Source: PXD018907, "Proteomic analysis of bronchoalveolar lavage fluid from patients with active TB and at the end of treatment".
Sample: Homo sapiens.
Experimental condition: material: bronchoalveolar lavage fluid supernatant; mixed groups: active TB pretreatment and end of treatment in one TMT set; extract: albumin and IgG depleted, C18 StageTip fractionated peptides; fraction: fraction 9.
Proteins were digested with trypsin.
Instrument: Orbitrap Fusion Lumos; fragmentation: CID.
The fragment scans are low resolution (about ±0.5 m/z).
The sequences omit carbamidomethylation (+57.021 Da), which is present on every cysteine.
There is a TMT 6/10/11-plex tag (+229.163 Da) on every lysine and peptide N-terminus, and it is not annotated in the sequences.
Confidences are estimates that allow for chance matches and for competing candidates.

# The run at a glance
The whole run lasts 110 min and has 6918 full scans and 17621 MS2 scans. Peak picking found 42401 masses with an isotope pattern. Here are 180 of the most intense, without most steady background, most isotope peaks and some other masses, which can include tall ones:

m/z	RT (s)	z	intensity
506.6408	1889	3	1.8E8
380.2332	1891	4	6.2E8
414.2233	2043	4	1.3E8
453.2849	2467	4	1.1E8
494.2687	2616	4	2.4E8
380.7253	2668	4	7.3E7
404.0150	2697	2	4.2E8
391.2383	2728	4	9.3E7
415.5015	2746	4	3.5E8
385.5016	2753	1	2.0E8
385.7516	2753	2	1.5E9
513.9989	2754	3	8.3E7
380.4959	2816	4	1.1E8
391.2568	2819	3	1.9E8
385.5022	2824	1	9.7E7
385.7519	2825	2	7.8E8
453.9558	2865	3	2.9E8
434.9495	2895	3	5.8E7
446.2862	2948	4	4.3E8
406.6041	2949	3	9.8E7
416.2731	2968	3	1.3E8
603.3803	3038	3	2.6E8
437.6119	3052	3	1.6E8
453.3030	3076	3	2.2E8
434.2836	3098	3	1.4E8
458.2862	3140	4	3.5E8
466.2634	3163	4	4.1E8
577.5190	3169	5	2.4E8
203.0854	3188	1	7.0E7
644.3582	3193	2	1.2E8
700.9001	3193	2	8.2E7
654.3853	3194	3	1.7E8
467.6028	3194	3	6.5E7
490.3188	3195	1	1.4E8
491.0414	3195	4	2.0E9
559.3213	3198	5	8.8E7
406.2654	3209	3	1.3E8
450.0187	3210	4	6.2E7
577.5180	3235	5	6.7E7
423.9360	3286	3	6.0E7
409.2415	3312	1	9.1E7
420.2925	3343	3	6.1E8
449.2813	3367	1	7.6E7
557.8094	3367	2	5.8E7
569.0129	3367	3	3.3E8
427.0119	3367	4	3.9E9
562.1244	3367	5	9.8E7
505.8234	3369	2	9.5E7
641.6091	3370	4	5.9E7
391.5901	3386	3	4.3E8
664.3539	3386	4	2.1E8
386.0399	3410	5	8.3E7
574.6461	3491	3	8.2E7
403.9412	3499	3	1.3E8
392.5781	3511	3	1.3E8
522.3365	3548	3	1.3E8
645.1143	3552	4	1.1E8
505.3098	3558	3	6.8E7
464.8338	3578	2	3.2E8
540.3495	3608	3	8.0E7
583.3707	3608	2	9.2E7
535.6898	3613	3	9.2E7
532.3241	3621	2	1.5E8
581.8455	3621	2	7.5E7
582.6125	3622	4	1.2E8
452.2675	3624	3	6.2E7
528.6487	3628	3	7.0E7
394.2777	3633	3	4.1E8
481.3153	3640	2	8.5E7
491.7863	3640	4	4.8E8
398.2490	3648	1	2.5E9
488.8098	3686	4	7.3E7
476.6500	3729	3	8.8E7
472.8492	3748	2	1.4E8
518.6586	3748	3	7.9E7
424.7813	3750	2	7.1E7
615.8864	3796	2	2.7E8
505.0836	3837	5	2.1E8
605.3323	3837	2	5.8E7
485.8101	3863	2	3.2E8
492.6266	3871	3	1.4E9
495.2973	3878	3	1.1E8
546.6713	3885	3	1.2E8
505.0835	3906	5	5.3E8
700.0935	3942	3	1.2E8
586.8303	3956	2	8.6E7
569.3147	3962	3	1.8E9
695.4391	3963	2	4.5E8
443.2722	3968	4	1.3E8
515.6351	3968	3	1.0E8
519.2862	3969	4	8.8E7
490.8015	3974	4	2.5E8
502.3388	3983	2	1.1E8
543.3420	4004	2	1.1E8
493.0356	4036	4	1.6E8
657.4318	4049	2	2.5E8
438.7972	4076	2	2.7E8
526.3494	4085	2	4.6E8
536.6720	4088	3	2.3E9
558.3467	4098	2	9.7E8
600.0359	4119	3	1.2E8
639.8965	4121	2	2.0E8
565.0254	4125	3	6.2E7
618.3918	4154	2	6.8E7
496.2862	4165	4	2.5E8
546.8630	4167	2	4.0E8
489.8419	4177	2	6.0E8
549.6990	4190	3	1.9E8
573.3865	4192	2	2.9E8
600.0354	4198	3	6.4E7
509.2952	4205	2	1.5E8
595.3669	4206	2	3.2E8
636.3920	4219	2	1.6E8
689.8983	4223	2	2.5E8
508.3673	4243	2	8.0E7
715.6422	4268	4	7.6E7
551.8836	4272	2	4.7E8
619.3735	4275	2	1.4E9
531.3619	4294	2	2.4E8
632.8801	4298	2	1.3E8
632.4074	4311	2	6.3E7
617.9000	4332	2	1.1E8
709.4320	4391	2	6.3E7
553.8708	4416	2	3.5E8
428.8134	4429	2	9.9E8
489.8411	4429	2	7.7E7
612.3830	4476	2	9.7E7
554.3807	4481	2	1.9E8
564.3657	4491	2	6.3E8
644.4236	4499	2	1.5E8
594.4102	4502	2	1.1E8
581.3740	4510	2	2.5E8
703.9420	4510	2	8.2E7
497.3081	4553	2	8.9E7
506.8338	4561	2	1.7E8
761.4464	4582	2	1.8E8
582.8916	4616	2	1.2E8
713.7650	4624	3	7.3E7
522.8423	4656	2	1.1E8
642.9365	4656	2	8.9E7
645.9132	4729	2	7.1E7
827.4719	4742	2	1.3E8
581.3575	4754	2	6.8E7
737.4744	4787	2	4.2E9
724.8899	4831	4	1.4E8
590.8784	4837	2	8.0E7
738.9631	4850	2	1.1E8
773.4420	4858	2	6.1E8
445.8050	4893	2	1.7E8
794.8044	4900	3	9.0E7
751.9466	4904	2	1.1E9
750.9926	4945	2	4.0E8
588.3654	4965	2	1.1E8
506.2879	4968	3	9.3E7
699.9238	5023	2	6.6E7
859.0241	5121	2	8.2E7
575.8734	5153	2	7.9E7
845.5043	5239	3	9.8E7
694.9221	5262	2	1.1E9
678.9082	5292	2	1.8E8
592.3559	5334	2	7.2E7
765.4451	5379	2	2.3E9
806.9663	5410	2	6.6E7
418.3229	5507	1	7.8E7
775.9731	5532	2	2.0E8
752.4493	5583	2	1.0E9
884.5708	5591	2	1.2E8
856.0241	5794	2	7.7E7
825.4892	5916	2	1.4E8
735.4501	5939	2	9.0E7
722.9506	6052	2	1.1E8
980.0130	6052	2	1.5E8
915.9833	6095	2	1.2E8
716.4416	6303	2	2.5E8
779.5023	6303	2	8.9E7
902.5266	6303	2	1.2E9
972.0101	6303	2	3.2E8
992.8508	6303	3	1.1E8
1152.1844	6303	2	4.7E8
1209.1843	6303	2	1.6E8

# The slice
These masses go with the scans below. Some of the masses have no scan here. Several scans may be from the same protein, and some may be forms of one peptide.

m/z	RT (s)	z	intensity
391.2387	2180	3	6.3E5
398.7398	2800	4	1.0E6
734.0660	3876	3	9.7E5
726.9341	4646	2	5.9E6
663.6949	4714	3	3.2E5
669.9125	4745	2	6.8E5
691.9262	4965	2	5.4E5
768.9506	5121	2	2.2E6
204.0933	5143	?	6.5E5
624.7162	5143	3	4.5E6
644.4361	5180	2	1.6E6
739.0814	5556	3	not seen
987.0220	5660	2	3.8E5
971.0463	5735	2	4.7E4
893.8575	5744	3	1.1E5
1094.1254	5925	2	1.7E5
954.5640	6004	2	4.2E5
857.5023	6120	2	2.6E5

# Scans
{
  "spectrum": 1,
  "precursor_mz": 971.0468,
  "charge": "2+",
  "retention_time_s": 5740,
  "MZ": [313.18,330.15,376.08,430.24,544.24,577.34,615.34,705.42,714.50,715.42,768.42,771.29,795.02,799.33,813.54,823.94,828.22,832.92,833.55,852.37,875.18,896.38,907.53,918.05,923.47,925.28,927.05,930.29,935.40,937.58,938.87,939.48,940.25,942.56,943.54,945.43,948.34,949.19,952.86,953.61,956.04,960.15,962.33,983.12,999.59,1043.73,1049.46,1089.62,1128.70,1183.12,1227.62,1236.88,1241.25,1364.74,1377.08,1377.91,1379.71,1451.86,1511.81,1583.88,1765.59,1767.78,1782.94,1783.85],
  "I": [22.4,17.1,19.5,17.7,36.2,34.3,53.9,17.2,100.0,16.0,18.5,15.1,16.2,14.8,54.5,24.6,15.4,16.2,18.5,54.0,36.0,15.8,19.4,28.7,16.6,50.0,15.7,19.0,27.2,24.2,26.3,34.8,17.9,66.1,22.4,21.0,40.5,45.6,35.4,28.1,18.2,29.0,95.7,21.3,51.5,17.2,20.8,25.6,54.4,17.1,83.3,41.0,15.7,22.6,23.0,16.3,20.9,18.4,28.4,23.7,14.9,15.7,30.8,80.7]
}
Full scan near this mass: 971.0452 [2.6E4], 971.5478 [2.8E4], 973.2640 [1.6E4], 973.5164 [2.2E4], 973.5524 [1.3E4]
Ion assignments: 430.24 (b2) | 544.24 (b3) | 577.34 (y3) | 615.34 (b4) | 705.42 (y4) | 714.50 (b5) | 715.42 (b5 iso1) | 813.54 (b6) | 852.37 (y5) | 942.56 (b7) | 943.54 (b7 iso1) | 962.33 (precursor-H2O 2+) | 999.59 (y6) | 1089.62 (b8) | 1128.70 (y7) | 1227.62 (y8) | 1364.74 (b10) | 1379.71 (y10-H2O) | 1451.86 (b11) | 1511.81 (y11)
Best match: TVNAVVEFFQSNK
Match probability: 0.99

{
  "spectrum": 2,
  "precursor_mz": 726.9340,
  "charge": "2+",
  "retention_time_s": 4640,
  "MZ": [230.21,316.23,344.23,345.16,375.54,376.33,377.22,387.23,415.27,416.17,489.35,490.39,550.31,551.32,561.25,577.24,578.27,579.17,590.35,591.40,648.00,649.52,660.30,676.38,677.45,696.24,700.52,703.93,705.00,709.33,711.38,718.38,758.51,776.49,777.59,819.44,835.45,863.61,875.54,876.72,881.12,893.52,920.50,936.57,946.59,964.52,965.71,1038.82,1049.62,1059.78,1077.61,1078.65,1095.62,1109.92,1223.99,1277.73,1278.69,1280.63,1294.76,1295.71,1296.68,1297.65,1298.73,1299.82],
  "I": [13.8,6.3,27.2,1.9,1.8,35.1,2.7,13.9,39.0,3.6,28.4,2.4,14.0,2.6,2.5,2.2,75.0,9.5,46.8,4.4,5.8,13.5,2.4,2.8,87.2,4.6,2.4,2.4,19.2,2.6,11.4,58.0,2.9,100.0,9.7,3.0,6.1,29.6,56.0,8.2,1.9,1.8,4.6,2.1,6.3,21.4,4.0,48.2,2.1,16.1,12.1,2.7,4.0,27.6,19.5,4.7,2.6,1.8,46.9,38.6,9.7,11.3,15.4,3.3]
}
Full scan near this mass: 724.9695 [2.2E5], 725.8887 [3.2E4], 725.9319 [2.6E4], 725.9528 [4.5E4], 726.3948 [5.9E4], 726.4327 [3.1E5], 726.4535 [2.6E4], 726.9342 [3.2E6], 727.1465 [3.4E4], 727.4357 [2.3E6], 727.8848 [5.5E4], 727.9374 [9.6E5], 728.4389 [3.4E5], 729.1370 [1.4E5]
Ion assignments: 316.23 (a1) | 344.23 (b1) | 376.33 (y1) | 377.22 (y1 iso1) | 387.23 (a2) | 415.27 (b2) | 416.17 (b2 iso1) | 489.35 (y2) | 490.39 (y2 iso1) | 550.31 (a3) | 561.25 (b3-NH3) | 578.27 (b3) | 579.17 (b3 iso1) | 590.35 (y3) | 591.40 (y3 iso1) | 660.30 (b4-NH3) | 677.45 (b4) | 718.38 (precursor-H2O 2+) | 758.51 (y4-H2O) | 776.49 (y4) | 777.59 (y4 iso1) | 835.45 (a5) | 863.61 (b5) | 875.54 (y5) | 876.72 (y5 iso1) | 936.57 (a6) | 946.59 (b6-H2O) | 964.52 (b6) | 965.71 (b6 iso1) | 1038.82 (y6) | 1049.62 (a7) | 1077.61 (b7) | 1078.65 (b7 iso1)
Best match: NAYVWTLK
Match probability: 0.99

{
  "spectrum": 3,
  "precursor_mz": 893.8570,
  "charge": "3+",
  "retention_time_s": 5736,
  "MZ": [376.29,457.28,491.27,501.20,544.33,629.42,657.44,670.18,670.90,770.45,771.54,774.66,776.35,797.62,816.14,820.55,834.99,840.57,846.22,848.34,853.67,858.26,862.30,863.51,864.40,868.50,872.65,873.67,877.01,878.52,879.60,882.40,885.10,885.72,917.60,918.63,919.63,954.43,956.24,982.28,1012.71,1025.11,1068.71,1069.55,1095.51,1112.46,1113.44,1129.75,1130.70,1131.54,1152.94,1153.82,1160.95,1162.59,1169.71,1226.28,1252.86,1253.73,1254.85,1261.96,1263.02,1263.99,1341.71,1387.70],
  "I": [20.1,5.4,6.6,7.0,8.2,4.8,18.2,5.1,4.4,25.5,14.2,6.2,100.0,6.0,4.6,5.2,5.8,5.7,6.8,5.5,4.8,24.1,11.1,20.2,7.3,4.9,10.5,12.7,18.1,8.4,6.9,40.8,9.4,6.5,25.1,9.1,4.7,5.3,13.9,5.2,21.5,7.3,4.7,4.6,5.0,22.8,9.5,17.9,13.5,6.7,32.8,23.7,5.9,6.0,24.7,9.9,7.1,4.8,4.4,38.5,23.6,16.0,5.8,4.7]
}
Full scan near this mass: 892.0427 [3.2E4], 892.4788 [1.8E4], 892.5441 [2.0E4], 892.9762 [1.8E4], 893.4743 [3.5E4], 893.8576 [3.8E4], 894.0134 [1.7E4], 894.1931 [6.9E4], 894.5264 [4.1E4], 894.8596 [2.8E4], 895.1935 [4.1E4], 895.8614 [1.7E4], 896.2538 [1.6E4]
Ion assignments: 376.29 (y1) | 457.28 (b2) | 491.27 (y2) | 544.33 (b3) | 629.42 (a4) | 657.44 (b4) | 670.18 (b10 2+) | 770.45 (b5) | 771.54 (b5 iso1) | 774.66 (y5) | 776.35 (b12 2+) | 882.40 (y14 2+) | 917.60 (b6) | 918.63 (b6 iso1) | 982.28 (b16 2+) | 1068.71 (y17 2+) | 1112.46 (y18 2+) | 1129.75 (y8) | 1130.70 (y8 iso1) | 1152.94 (b19 2+) | 1341.71 (y10)
Best match: LNSLLFPPARPDQVQGLIDK
Match probability: 0.99

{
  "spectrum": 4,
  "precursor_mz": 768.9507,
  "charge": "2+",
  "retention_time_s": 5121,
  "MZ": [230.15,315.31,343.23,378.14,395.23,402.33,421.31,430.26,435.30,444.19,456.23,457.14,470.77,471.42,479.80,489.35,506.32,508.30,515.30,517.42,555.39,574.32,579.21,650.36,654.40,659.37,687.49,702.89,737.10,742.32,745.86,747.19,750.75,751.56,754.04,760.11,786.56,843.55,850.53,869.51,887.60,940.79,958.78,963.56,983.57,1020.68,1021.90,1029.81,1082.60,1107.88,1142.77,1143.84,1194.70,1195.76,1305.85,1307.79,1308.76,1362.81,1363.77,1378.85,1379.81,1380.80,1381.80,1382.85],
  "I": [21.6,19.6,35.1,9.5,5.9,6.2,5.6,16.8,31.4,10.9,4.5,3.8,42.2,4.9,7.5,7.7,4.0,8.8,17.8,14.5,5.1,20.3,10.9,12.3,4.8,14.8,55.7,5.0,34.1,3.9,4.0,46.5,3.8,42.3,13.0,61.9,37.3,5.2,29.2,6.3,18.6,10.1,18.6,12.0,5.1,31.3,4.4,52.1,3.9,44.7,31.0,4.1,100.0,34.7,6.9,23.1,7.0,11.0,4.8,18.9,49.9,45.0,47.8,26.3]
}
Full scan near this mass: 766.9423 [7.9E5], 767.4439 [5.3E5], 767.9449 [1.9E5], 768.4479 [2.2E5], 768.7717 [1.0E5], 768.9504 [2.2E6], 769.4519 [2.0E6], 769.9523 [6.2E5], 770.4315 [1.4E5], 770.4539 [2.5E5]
Ion assignments: 315.31 (a1) | 343.23 (b1) | 395.23 (y3) | 402.33 (a2) | 430.26 (b2) | 489.35 (a3) | 508.30 (y4) | 517.42 (b3) | 574.32 (b4) | 579.21 (y5) | 650.36 (y6) | 687.49 (b5) | 751.56 (y7) | 760.11 (precursor-H2O 2+) | 786.56 (b6) | 850.53 (y8) | 869.51 (b7-H2O) | 887.60 (b7) | 958.78 (b8) | 963.56 (y9) | 1020.68 (y10) | 1029.81 (b9) | 1142.77 (b10) | 1143.84 (b10 iso1) | 1194.70 (y12) | 1195.76 (y12 iso1) | 1305.85 (b11) | 1362.81 (b12) | 1363.77 (b12 iso1)
Best match: LSSGLVTAALYGR
Match probability: 0.99

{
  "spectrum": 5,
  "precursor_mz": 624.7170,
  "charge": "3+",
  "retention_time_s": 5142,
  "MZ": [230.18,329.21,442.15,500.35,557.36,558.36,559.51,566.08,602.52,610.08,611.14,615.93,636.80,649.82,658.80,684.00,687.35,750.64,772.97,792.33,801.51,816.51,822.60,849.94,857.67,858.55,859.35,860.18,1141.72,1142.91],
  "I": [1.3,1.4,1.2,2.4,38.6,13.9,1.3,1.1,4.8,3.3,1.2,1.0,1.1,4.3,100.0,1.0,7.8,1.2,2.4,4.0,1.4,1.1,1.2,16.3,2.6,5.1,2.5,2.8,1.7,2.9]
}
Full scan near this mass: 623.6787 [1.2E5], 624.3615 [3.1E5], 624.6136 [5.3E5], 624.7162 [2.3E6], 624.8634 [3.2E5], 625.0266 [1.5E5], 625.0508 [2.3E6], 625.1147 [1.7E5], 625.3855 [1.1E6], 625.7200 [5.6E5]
Ion assignments: 329.21 (b1) | 500.35 (y4) | 557.36 (b3) | 558.36 (b3 iso1) | 610.08 (y8 2+) | 658.80 (y9 2+) | 792.33 (b10 2+) | 801.51 (b5) | 849.94 (b11 2+) | 857.67 (y5)
Best match: VLDPFTIKPLDR
Match probability: 0.99

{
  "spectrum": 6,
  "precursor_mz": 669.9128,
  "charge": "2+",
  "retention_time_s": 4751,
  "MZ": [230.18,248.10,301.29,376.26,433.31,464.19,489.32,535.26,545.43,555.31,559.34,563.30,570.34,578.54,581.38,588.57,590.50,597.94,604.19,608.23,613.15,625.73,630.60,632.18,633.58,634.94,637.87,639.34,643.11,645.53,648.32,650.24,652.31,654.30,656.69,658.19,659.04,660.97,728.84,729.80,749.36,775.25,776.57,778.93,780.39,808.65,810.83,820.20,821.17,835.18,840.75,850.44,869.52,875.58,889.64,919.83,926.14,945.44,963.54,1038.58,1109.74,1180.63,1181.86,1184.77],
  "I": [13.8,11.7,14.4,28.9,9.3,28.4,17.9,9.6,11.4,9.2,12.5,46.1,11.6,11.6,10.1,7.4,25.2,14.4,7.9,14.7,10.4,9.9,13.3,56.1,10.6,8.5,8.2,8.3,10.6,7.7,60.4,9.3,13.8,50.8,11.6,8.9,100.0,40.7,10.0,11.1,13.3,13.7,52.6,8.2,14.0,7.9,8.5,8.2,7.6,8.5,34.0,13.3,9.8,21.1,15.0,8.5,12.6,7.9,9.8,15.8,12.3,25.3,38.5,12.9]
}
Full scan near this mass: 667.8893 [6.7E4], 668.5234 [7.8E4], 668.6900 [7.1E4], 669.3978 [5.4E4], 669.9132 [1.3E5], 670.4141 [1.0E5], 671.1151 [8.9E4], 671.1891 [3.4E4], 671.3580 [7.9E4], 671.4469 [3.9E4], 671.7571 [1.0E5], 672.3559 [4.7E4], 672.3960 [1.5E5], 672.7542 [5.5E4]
Compared with scan 2, this peptide measures about 114.04 Da lighter. The peaks in common include scan 2's y1, y2, y3, y4, y5 and y6. Moved by the same mass: scan 2's b2 to 301.29 (b1 here), b3 to 464.19 (b2 here), b4 to 563.30 (b3 here), b5 to 749.36 (b4 here), b6 to 850.44 (b5 here).
Ion assignments: 301.29 (b1) | 376.26 (y1) | 464.19 (b2) | 489.32 (y2) | 535.26 (a3) | 563.30 (b3) | 590.50 (y3) | 660.97 (precursor-H2O 2+) | 749.36 (b4) | 776.57 (y4) | 850.44 (b5) | 875.58 (y5) | 945.44 (b6-H2O) | 963.54 (b6) | 1038.58 (y6)
Best match: AYVWTLK
Match probability: 0.99

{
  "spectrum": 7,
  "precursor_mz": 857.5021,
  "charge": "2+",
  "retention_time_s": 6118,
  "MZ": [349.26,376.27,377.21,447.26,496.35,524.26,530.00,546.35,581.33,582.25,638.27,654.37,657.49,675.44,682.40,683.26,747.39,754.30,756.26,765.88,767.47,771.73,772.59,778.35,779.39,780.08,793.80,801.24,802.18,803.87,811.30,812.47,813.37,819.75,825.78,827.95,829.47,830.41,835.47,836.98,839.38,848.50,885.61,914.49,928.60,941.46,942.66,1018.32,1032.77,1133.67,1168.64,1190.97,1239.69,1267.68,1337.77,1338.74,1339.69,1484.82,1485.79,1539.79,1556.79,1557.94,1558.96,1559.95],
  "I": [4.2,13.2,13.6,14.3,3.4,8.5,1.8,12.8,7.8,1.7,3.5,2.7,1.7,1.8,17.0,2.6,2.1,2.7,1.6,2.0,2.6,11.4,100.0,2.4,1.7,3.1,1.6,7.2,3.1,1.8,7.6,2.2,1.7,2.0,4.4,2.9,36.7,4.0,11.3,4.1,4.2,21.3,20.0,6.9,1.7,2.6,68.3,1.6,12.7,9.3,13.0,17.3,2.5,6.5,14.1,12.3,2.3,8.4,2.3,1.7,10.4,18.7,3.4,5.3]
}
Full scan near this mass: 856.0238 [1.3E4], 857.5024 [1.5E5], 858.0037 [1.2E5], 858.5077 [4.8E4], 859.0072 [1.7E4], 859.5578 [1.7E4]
Ion assignments: 349.26 (a1) | 376.27 (y1) | 377.21 (b1) | 447.26 (y2) | 496.35 (a2) | 524.26 (b2) | 546.35 (y3) | 581.33 (b3) | 582.25 (b3 iso1) | 654.37 (a4) | 675.44 (y4) | 682.40 (b4) | 683.26 (b4 iso1) | 772.59 (y5) | 811.30 (b5-H2O) | 829.47 (b5) | 830.41 (b5 iso1) | 848.50 (precursor-H2O 2+) | 885.61 (y6) | 914.49 (a6) | 942.66 (b6) | 1032.77 (y7) | 1133.67 (y8) | 1168.64 (b8) | 1239.69 (a9) | 1267.68 (b9) | 1337.77 (y10) | 1338.74 (b10) | 1339.69 (b10 iso1)
Best match: FFGTFLPEVAK
Match probability: 0.99

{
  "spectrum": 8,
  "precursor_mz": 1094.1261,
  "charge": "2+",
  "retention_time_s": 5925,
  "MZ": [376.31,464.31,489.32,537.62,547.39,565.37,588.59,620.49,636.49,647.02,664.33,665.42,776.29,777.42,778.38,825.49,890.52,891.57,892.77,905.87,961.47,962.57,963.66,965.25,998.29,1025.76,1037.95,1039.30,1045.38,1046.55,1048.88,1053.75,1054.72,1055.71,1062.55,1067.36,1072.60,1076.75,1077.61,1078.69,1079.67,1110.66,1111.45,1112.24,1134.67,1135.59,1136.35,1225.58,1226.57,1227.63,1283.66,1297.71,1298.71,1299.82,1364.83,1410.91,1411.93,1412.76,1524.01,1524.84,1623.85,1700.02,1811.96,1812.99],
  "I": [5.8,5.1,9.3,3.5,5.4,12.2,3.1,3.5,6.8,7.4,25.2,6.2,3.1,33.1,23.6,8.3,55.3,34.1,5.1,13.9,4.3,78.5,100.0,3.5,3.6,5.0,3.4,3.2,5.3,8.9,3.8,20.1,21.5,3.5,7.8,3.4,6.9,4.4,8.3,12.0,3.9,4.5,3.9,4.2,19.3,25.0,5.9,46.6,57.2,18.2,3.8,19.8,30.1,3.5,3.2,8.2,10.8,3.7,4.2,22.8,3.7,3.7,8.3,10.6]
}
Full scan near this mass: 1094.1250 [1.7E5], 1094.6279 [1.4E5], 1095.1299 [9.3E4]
Ion assignments: 376.31 (y1) | 464.31 (b2) | 489.32 (y2) | 547.39 (b3-H2O) | 565.37 (b3) | 588.59 (y3) | 636.49 (a4) | 664.33 (b4) | 665.42 (b4 iso1) | 777.42 (b5) | 890.52 (b6) | 891.57 (b6 iso1) | 962.57 (y7) | 1053.75 (b7) | 1077.61 (y8) | 1110.66 (b8) | 1134.67 (y9) | 1225.58 (b9) | 1297.71 (y10) | 1410.91 (y11) | 1811.96 (b15) | 1812.99 (b15 iso1)
Best match: AYTVLLYGN[+0.9840]GPGYVLK
Match probability: 0.99

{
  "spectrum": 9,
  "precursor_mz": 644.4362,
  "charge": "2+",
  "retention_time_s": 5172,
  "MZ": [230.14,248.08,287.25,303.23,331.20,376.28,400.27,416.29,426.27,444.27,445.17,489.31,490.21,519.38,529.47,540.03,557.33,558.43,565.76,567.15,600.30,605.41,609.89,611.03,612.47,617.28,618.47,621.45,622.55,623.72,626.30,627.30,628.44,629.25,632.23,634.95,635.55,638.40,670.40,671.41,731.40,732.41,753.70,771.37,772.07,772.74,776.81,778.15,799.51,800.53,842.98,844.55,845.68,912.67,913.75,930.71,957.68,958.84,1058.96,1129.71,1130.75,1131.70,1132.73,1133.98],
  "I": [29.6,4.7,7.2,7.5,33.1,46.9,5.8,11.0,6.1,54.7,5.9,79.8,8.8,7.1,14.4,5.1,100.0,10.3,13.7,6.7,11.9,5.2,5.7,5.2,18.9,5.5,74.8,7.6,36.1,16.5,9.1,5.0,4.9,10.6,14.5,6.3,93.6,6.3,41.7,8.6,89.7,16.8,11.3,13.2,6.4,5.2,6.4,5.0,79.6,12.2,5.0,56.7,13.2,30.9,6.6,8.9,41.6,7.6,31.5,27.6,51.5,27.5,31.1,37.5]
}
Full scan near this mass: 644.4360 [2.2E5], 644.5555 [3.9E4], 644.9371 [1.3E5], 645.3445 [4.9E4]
Ion assignments: 376.28 (y1) | 416.29 (a2) | 426.27 (b2-H2O) | 444.27 (b2) | 445.17 (b2 iso1) | 489.31 (y2) | 490.21 (y2 iso1) | 529.47 (a3) | 557.33 (b3) | 558.43 (b3 iso1) | 600.30 (y3-H2O) | 618.47 (y3) | 635.55 (precursor-H2O 2+) | 670.40 (b4) | 671.41 (b4 iso1) | 731.40 (y4) | 732.41 (y4 iso1) | 799.51 (b5) | 800.53 (b5 iso1) | 844.55 (y5) | 845.68 (y5 iso1) | 912.67 (b6) | 913.75 (b6 iso1)
Best match: ITLLELK
Match probability: 0.75
Other possibilities: TILLELK [0.20]
The peaks leave doubt about the order of one residue pair.

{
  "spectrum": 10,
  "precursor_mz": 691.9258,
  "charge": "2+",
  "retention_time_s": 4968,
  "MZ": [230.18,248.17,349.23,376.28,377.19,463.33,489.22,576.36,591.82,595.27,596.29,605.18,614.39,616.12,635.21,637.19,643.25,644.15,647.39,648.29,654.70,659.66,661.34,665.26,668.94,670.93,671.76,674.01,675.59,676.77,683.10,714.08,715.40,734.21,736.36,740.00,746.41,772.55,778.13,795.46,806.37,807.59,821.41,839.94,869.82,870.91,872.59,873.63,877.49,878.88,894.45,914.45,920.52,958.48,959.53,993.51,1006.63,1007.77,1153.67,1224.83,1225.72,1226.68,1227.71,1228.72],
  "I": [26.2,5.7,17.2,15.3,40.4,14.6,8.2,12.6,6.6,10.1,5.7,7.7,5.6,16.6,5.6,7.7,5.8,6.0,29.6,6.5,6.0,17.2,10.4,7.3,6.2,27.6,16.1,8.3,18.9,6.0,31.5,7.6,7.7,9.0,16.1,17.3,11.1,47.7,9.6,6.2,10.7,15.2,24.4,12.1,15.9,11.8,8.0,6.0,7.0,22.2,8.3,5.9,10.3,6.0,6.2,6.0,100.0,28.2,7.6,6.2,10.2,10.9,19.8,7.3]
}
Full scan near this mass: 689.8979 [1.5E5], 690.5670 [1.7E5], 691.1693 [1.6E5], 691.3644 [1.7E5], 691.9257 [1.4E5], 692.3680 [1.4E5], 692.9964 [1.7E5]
Ion assignments: 349.23 (a1) | 376.28 (y1) | 377.19 (b1) | 463.33 (y2) | 576.36 (y3) | 647.39 (y4) | 648.29 (y4 iso1) | 683.10 (precursor-H2O 2+) | 736.36 (b4) | 746.41 (y5) | 807.59 (b5) | 920.52 (b6) | 1006.63 (y7) | 1007.77 (y7 iso1)
Best match: FPYVALSK
Match probability: 0.99

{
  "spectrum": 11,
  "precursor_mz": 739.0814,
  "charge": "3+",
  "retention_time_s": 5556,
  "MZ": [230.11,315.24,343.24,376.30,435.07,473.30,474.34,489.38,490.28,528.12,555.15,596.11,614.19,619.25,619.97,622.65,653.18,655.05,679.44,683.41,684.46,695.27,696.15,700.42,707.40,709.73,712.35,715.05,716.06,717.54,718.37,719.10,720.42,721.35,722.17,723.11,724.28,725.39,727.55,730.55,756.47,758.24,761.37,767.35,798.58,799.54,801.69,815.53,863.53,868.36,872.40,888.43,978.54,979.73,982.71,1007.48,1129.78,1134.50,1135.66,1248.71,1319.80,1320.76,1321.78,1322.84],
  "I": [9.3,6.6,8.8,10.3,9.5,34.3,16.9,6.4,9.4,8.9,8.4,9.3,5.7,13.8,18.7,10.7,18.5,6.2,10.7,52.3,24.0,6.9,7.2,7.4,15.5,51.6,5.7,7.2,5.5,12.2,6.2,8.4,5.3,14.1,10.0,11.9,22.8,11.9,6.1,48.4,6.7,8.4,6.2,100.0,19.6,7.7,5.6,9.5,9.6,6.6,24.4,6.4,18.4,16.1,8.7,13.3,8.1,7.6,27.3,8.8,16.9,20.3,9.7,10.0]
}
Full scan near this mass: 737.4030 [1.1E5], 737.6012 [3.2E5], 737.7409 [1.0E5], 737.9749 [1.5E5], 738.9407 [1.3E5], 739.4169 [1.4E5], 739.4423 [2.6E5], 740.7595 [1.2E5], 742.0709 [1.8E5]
Ion assignments: 376.30 (y1) | 473.30 (y2) | 596.11 (b8 2+) | 619.25 (y9 2+) | 653.18 (b9 2+) | 655.05 (y10 2+) | 683.41 (y4) | 684.46 (y4 iso1) | 700.42 (b10-H2O 2+) | 709.73 (b10 2+) | 767.35 (b11 2+) | 798.58 (y5) | 799.54 (y5 iso1) | 815.53 (b12 2+) | 872.40 (b13 2+) | 978.54 (b6)
Best match: FVHFFAPDNLDPIPK
Match probability: 0.99

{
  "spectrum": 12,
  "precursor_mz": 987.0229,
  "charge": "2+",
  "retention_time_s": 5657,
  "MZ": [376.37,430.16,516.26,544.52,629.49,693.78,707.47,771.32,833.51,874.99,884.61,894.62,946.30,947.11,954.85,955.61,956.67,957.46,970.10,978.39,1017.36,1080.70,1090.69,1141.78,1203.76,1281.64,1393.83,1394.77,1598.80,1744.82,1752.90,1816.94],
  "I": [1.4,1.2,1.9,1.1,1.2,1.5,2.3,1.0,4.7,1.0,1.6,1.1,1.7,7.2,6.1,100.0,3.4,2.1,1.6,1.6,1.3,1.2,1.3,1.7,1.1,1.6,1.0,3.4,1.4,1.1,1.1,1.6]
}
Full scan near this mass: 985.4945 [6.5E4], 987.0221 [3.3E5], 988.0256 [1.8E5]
Ion assignments: 376.37 (y1) | 707.47 (b4) | 1393.83 (b9)
Best match: SLNYWCNLLGM[+15.9949]K
Match probability: 0.90

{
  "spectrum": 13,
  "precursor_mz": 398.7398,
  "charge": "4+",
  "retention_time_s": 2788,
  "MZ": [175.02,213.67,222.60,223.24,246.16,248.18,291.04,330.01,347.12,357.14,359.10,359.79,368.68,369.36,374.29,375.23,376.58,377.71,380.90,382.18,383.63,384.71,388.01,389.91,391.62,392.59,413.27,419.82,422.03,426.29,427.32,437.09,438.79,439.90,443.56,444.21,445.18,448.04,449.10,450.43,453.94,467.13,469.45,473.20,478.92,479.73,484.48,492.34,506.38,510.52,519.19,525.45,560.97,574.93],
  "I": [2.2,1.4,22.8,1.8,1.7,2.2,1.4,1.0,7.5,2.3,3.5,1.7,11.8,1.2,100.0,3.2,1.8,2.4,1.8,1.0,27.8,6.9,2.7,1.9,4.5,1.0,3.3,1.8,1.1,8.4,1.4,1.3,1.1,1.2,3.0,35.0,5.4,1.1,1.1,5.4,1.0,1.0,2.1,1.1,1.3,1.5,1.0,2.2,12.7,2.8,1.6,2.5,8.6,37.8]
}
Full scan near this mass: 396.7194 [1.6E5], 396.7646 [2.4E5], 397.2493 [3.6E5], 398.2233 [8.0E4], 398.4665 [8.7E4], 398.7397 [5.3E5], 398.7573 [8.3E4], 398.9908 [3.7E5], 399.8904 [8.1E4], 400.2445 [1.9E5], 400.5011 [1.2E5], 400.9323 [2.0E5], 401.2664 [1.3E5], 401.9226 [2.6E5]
Ion assignments: 175.02 (y1) | 222.60 (y4 2+) | 347.12 (y3) | 383.63 (b8 3+) | 413.27 (b6 2+) | 426.29 (y4-H2O) | 427.32 (y4-H2O iso1) | 444.21 (y4) | 445.18 (y4 iso1) | 469.45 (y8 2+) | 506.38 (b7 2+) | 574.93 (b8 2+)
Best match: RVGIVAWHPTAR
Match probability: 0.99

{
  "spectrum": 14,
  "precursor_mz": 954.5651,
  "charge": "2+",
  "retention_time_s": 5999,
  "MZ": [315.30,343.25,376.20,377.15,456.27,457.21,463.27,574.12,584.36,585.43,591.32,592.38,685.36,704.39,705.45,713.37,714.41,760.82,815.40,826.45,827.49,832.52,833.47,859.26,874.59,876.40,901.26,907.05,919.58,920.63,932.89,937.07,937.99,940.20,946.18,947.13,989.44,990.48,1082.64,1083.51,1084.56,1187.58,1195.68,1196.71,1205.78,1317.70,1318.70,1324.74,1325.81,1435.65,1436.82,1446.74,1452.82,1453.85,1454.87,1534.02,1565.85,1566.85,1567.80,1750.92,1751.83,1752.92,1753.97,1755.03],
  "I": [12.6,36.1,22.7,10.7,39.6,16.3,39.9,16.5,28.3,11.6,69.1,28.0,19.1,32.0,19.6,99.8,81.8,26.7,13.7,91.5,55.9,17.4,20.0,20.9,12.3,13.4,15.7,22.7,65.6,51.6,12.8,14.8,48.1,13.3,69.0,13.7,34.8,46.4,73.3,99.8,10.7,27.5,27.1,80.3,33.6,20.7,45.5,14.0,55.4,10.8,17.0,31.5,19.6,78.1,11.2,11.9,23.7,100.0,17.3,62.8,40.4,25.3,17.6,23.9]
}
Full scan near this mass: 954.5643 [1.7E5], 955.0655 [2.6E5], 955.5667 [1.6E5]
Ion assignments: 315.30 (a1) | 343.25 (b1) | 376.20 (y1) | 456.27 (b2) | 457.21 (b2 iso1) | 463.27 (y2) | 584.36 (b3) | 585.43 (b3 iso1) | 591.32 (y3) | 592.38 (y3 iso1) | 685.36 (a4) | 704.39 (y4) | 713.37 (b4) | 815.40 (y5-NH3) | 826.45 (b5) | 827.49 (b5 iso1) | 832.52 (y5) | 919.58 (y6) | 989.44 (b6) | 1082.64 (y7) | 1187.58 (b8-NH3) | 1195.68 (y8) | 1317.70 (b9) | 1324.74 (y9) | 1435.65 (y10-NH3) | 1452.82 (y10) | 1565.85 (y11)
Best match: IIQEIYSQIQSK
Match probability: 0.99

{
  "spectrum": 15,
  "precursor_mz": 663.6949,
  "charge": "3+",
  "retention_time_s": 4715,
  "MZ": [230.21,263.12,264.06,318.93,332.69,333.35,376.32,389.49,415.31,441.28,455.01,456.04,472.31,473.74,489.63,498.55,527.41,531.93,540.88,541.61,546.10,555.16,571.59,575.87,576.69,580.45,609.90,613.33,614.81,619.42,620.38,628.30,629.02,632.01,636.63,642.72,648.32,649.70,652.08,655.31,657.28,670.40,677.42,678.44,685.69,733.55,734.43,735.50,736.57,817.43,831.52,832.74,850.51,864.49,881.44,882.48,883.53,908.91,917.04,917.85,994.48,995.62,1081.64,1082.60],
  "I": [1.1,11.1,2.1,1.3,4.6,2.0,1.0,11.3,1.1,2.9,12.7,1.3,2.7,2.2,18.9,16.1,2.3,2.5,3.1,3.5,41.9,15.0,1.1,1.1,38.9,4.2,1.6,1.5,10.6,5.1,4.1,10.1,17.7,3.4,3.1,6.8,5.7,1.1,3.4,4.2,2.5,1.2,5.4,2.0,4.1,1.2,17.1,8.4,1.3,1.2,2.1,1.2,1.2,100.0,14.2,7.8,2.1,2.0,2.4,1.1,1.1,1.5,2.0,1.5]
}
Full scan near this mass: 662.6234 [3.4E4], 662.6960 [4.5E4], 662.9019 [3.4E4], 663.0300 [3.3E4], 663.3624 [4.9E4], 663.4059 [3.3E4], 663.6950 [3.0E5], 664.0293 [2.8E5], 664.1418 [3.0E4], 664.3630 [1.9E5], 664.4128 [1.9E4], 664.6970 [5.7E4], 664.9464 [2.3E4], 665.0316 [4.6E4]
Ion assignments: 263.12 (y2) | 332.69 (b4 2+) | 389.49 (b5 2+) | 441.28 (y6 2+) | 455.01 (b6 2+) | 498.55 (b7 2+) | 527.41 (b3) | 541.61 (y8 2+) | 546.10 (b8-H2O 2+) | 555.16 (b8 2+) | 576.69 (b12 3+) | 619.42 (b9-H2O 2+) | 628.30 (b9 2+) | 677.42 (y4) | 678.44 (y4 iso1) | 734.43 (y5) | 735.50 (y5 iso1) | 881.44 (y6) | 882.48 (y6 iso1) | 1081.64 (y8) | 1082.60 (y8 iso1)
Best match: EPAHLMSLFGGKPM[+15.9949]
Match probability: 0.98

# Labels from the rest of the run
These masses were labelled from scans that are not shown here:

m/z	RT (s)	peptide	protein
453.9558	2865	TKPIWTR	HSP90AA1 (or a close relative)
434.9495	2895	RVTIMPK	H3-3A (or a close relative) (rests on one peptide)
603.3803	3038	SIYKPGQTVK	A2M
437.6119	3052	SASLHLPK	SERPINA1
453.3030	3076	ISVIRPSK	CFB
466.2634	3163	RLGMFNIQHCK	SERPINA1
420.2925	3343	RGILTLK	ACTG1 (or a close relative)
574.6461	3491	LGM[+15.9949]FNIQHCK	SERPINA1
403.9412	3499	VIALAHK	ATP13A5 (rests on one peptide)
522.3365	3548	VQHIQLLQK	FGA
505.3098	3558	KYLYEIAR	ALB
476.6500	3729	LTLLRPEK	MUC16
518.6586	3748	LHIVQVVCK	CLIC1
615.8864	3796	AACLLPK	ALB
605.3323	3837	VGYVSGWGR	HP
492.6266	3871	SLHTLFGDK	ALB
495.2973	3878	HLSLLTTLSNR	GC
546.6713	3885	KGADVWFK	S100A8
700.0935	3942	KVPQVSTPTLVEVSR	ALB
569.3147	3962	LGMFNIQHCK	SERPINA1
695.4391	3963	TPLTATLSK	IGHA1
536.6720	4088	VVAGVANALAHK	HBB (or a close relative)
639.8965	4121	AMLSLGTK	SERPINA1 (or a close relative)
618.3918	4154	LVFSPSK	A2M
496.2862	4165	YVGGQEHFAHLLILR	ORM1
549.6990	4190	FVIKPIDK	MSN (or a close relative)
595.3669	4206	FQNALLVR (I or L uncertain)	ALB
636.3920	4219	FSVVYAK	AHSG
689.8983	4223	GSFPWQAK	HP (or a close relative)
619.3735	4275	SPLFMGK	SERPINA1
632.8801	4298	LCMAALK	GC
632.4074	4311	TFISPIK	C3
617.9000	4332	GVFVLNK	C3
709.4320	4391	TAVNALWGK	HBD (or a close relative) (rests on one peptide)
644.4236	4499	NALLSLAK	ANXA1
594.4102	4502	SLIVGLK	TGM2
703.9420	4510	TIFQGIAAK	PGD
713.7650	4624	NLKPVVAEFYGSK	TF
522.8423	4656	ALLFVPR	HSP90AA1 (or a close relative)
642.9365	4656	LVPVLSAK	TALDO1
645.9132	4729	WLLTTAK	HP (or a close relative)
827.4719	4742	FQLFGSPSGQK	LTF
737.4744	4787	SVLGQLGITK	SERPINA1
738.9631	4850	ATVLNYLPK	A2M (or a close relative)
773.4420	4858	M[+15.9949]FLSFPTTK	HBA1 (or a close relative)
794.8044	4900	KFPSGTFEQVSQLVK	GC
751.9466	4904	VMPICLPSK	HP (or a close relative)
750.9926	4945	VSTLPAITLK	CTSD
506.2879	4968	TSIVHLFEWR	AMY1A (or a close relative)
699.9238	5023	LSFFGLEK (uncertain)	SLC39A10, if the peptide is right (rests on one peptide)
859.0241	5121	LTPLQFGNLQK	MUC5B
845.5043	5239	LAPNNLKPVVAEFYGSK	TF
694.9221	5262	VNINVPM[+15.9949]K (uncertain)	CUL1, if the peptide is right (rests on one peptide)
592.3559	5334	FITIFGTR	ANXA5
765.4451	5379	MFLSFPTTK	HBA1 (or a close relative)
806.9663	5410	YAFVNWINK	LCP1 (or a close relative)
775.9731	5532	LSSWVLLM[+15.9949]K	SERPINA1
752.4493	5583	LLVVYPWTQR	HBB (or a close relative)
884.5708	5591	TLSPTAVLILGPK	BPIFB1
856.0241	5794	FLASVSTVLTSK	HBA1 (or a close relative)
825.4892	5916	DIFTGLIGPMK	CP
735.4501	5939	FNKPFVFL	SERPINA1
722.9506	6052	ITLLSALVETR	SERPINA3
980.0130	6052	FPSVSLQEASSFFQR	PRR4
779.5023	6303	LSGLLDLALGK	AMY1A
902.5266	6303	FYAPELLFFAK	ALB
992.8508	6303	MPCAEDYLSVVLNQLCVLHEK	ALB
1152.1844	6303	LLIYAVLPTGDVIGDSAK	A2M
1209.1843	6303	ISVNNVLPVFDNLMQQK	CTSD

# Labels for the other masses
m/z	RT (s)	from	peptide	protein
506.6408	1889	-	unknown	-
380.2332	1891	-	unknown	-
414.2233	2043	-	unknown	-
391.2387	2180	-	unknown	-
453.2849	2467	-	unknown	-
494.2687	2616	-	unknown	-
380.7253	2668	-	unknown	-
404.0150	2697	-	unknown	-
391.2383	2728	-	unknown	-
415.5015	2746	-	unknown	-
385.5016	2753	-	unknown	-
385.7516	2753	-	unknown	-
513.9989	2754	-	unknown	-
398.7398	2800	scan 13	RVGIVAWHPTAR	CORO1C
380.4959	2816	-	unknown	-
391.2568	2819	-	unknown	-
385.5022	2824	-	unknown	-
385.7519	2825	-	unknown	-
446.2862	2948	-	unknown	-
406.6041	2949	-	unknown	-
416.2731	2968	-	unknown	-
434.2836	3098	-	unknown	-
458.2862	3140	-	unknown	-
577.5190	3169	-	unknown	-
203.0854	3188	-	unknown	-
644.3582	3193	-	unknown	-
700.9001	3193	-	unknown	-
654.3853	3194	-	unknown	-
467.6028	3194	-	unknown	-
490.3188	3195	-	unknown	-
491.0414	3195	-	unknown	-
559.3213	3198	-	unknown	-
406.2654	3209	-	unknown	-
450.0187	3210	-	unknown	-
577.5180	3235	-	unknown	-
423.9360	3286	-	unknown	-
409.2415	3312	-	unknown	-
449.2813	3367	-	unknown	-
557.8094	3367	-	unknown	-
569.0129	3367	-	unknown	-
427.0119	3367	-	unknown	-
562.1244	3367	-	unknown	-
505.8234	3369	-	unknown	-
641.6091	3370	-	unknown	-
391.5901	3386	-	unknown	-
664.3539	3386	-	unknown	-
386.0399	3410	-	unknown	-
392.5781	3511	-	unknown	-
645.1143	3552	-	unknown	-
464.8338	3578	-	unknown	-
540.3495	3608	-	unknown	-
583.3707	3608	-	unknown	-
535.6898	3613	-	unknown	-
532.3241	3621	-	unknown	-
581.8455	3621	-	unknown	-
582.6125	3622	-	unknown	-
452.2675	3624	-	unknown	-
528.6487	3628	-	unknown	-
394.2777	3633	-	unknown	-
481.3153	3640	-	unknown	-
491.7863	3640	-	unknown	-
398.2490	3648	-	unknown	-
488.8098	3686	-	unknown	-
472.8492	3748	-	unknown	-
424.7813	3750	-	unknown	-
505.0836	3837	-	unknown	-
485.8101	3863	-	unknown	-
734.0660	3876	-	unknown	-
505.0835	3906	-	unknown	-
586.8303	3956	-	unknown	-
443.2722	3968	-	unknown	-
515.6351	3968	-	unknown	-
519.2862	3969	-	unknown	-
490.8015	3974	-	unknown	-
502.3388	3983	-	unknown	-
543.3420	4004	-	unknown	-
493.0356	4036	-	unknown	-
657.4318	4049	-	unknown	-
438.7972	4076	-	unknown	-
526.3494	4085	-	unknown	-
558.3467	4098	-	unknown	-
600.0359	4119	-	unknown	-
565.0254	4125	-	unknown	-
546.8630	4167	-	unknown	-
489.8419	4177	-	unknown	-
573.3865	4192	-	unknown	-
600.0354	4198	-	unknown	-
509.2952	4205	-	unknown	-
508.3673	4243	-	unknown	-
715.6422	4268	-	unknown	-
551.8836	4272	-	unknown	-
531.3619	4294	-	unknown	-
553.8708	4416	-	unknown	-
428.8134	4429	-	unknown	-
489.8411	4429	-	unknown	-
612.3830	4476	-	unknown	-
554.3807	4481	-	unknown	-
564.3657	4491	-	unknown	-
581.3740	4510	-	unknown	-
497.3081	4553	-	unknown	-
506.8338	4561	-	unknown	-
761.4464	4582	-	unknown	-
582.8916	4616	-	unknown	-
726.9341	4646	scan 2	NAYVWTLK	ARPC1B
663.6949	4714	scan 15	EPAHLMSLFGGKPM[+15.9949]	GSN
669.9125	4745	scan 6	AYVWTLK	ARPC1B
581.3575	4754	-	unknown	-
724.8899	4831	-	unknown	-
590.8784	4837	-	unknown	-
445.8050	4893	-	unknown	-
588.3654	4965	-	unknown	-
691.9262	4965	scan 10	FPYVALSK	ALPP (or a close relative)
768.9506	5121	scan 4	LSSGLVTAALYGR	BTD
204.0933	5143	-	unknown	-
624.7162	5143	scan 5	VLDPFTIKPLDR	TKT
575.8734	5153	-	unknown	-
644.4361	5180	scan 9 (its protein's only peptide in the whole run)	ITLLELK (uncertain)	THAP5, if the peptide is right (rests on one peptide)
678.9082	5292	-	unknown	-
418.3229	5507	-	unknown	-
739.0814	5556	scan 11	FVHFFAPDNLDPIPK	ITIH2
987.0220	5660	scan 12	SLNYWCNLLGM[+15.9949]K	GLOD4
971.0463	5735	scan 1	TVNAVVEFFQSNK	VPS13C
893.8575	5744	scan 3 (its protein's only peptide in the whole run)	LNSLLFPPARPDQVQGLIDK	PLCB2 (rests on one peptide)
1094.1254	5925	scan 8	AYTVLLYGN[+0.9840]GPGYVLK	ALPP (or a close relative)
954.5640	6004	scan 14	IIQEIYSQIQSK	TKT
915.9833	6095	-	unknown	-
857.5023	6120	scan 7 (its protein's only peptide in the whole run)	FFGTFLPEVAK	BPI (rests on one peptide)
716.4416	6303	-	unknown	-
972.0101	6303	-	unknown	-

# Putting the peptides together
- Scans 2 and 6: 2 peptides of Actin-related protein 2/3 complex subunit 1B (ARPC1B, O15143). These scans cover residues 75-82 of its 372 residues.
- Scans 5 and 14: 2 peptides of Transketolase (TKT, P29401). These scans cover residues 270-281 and 531-542 of its 623 residues.
- Scans 8 and 10: 2 peptides of Alkaline phosphatase, placental type (ALPP, P05187). These scans cover residues 96-103 and 409-424 of its 535 residues. Each could also come from a close relative.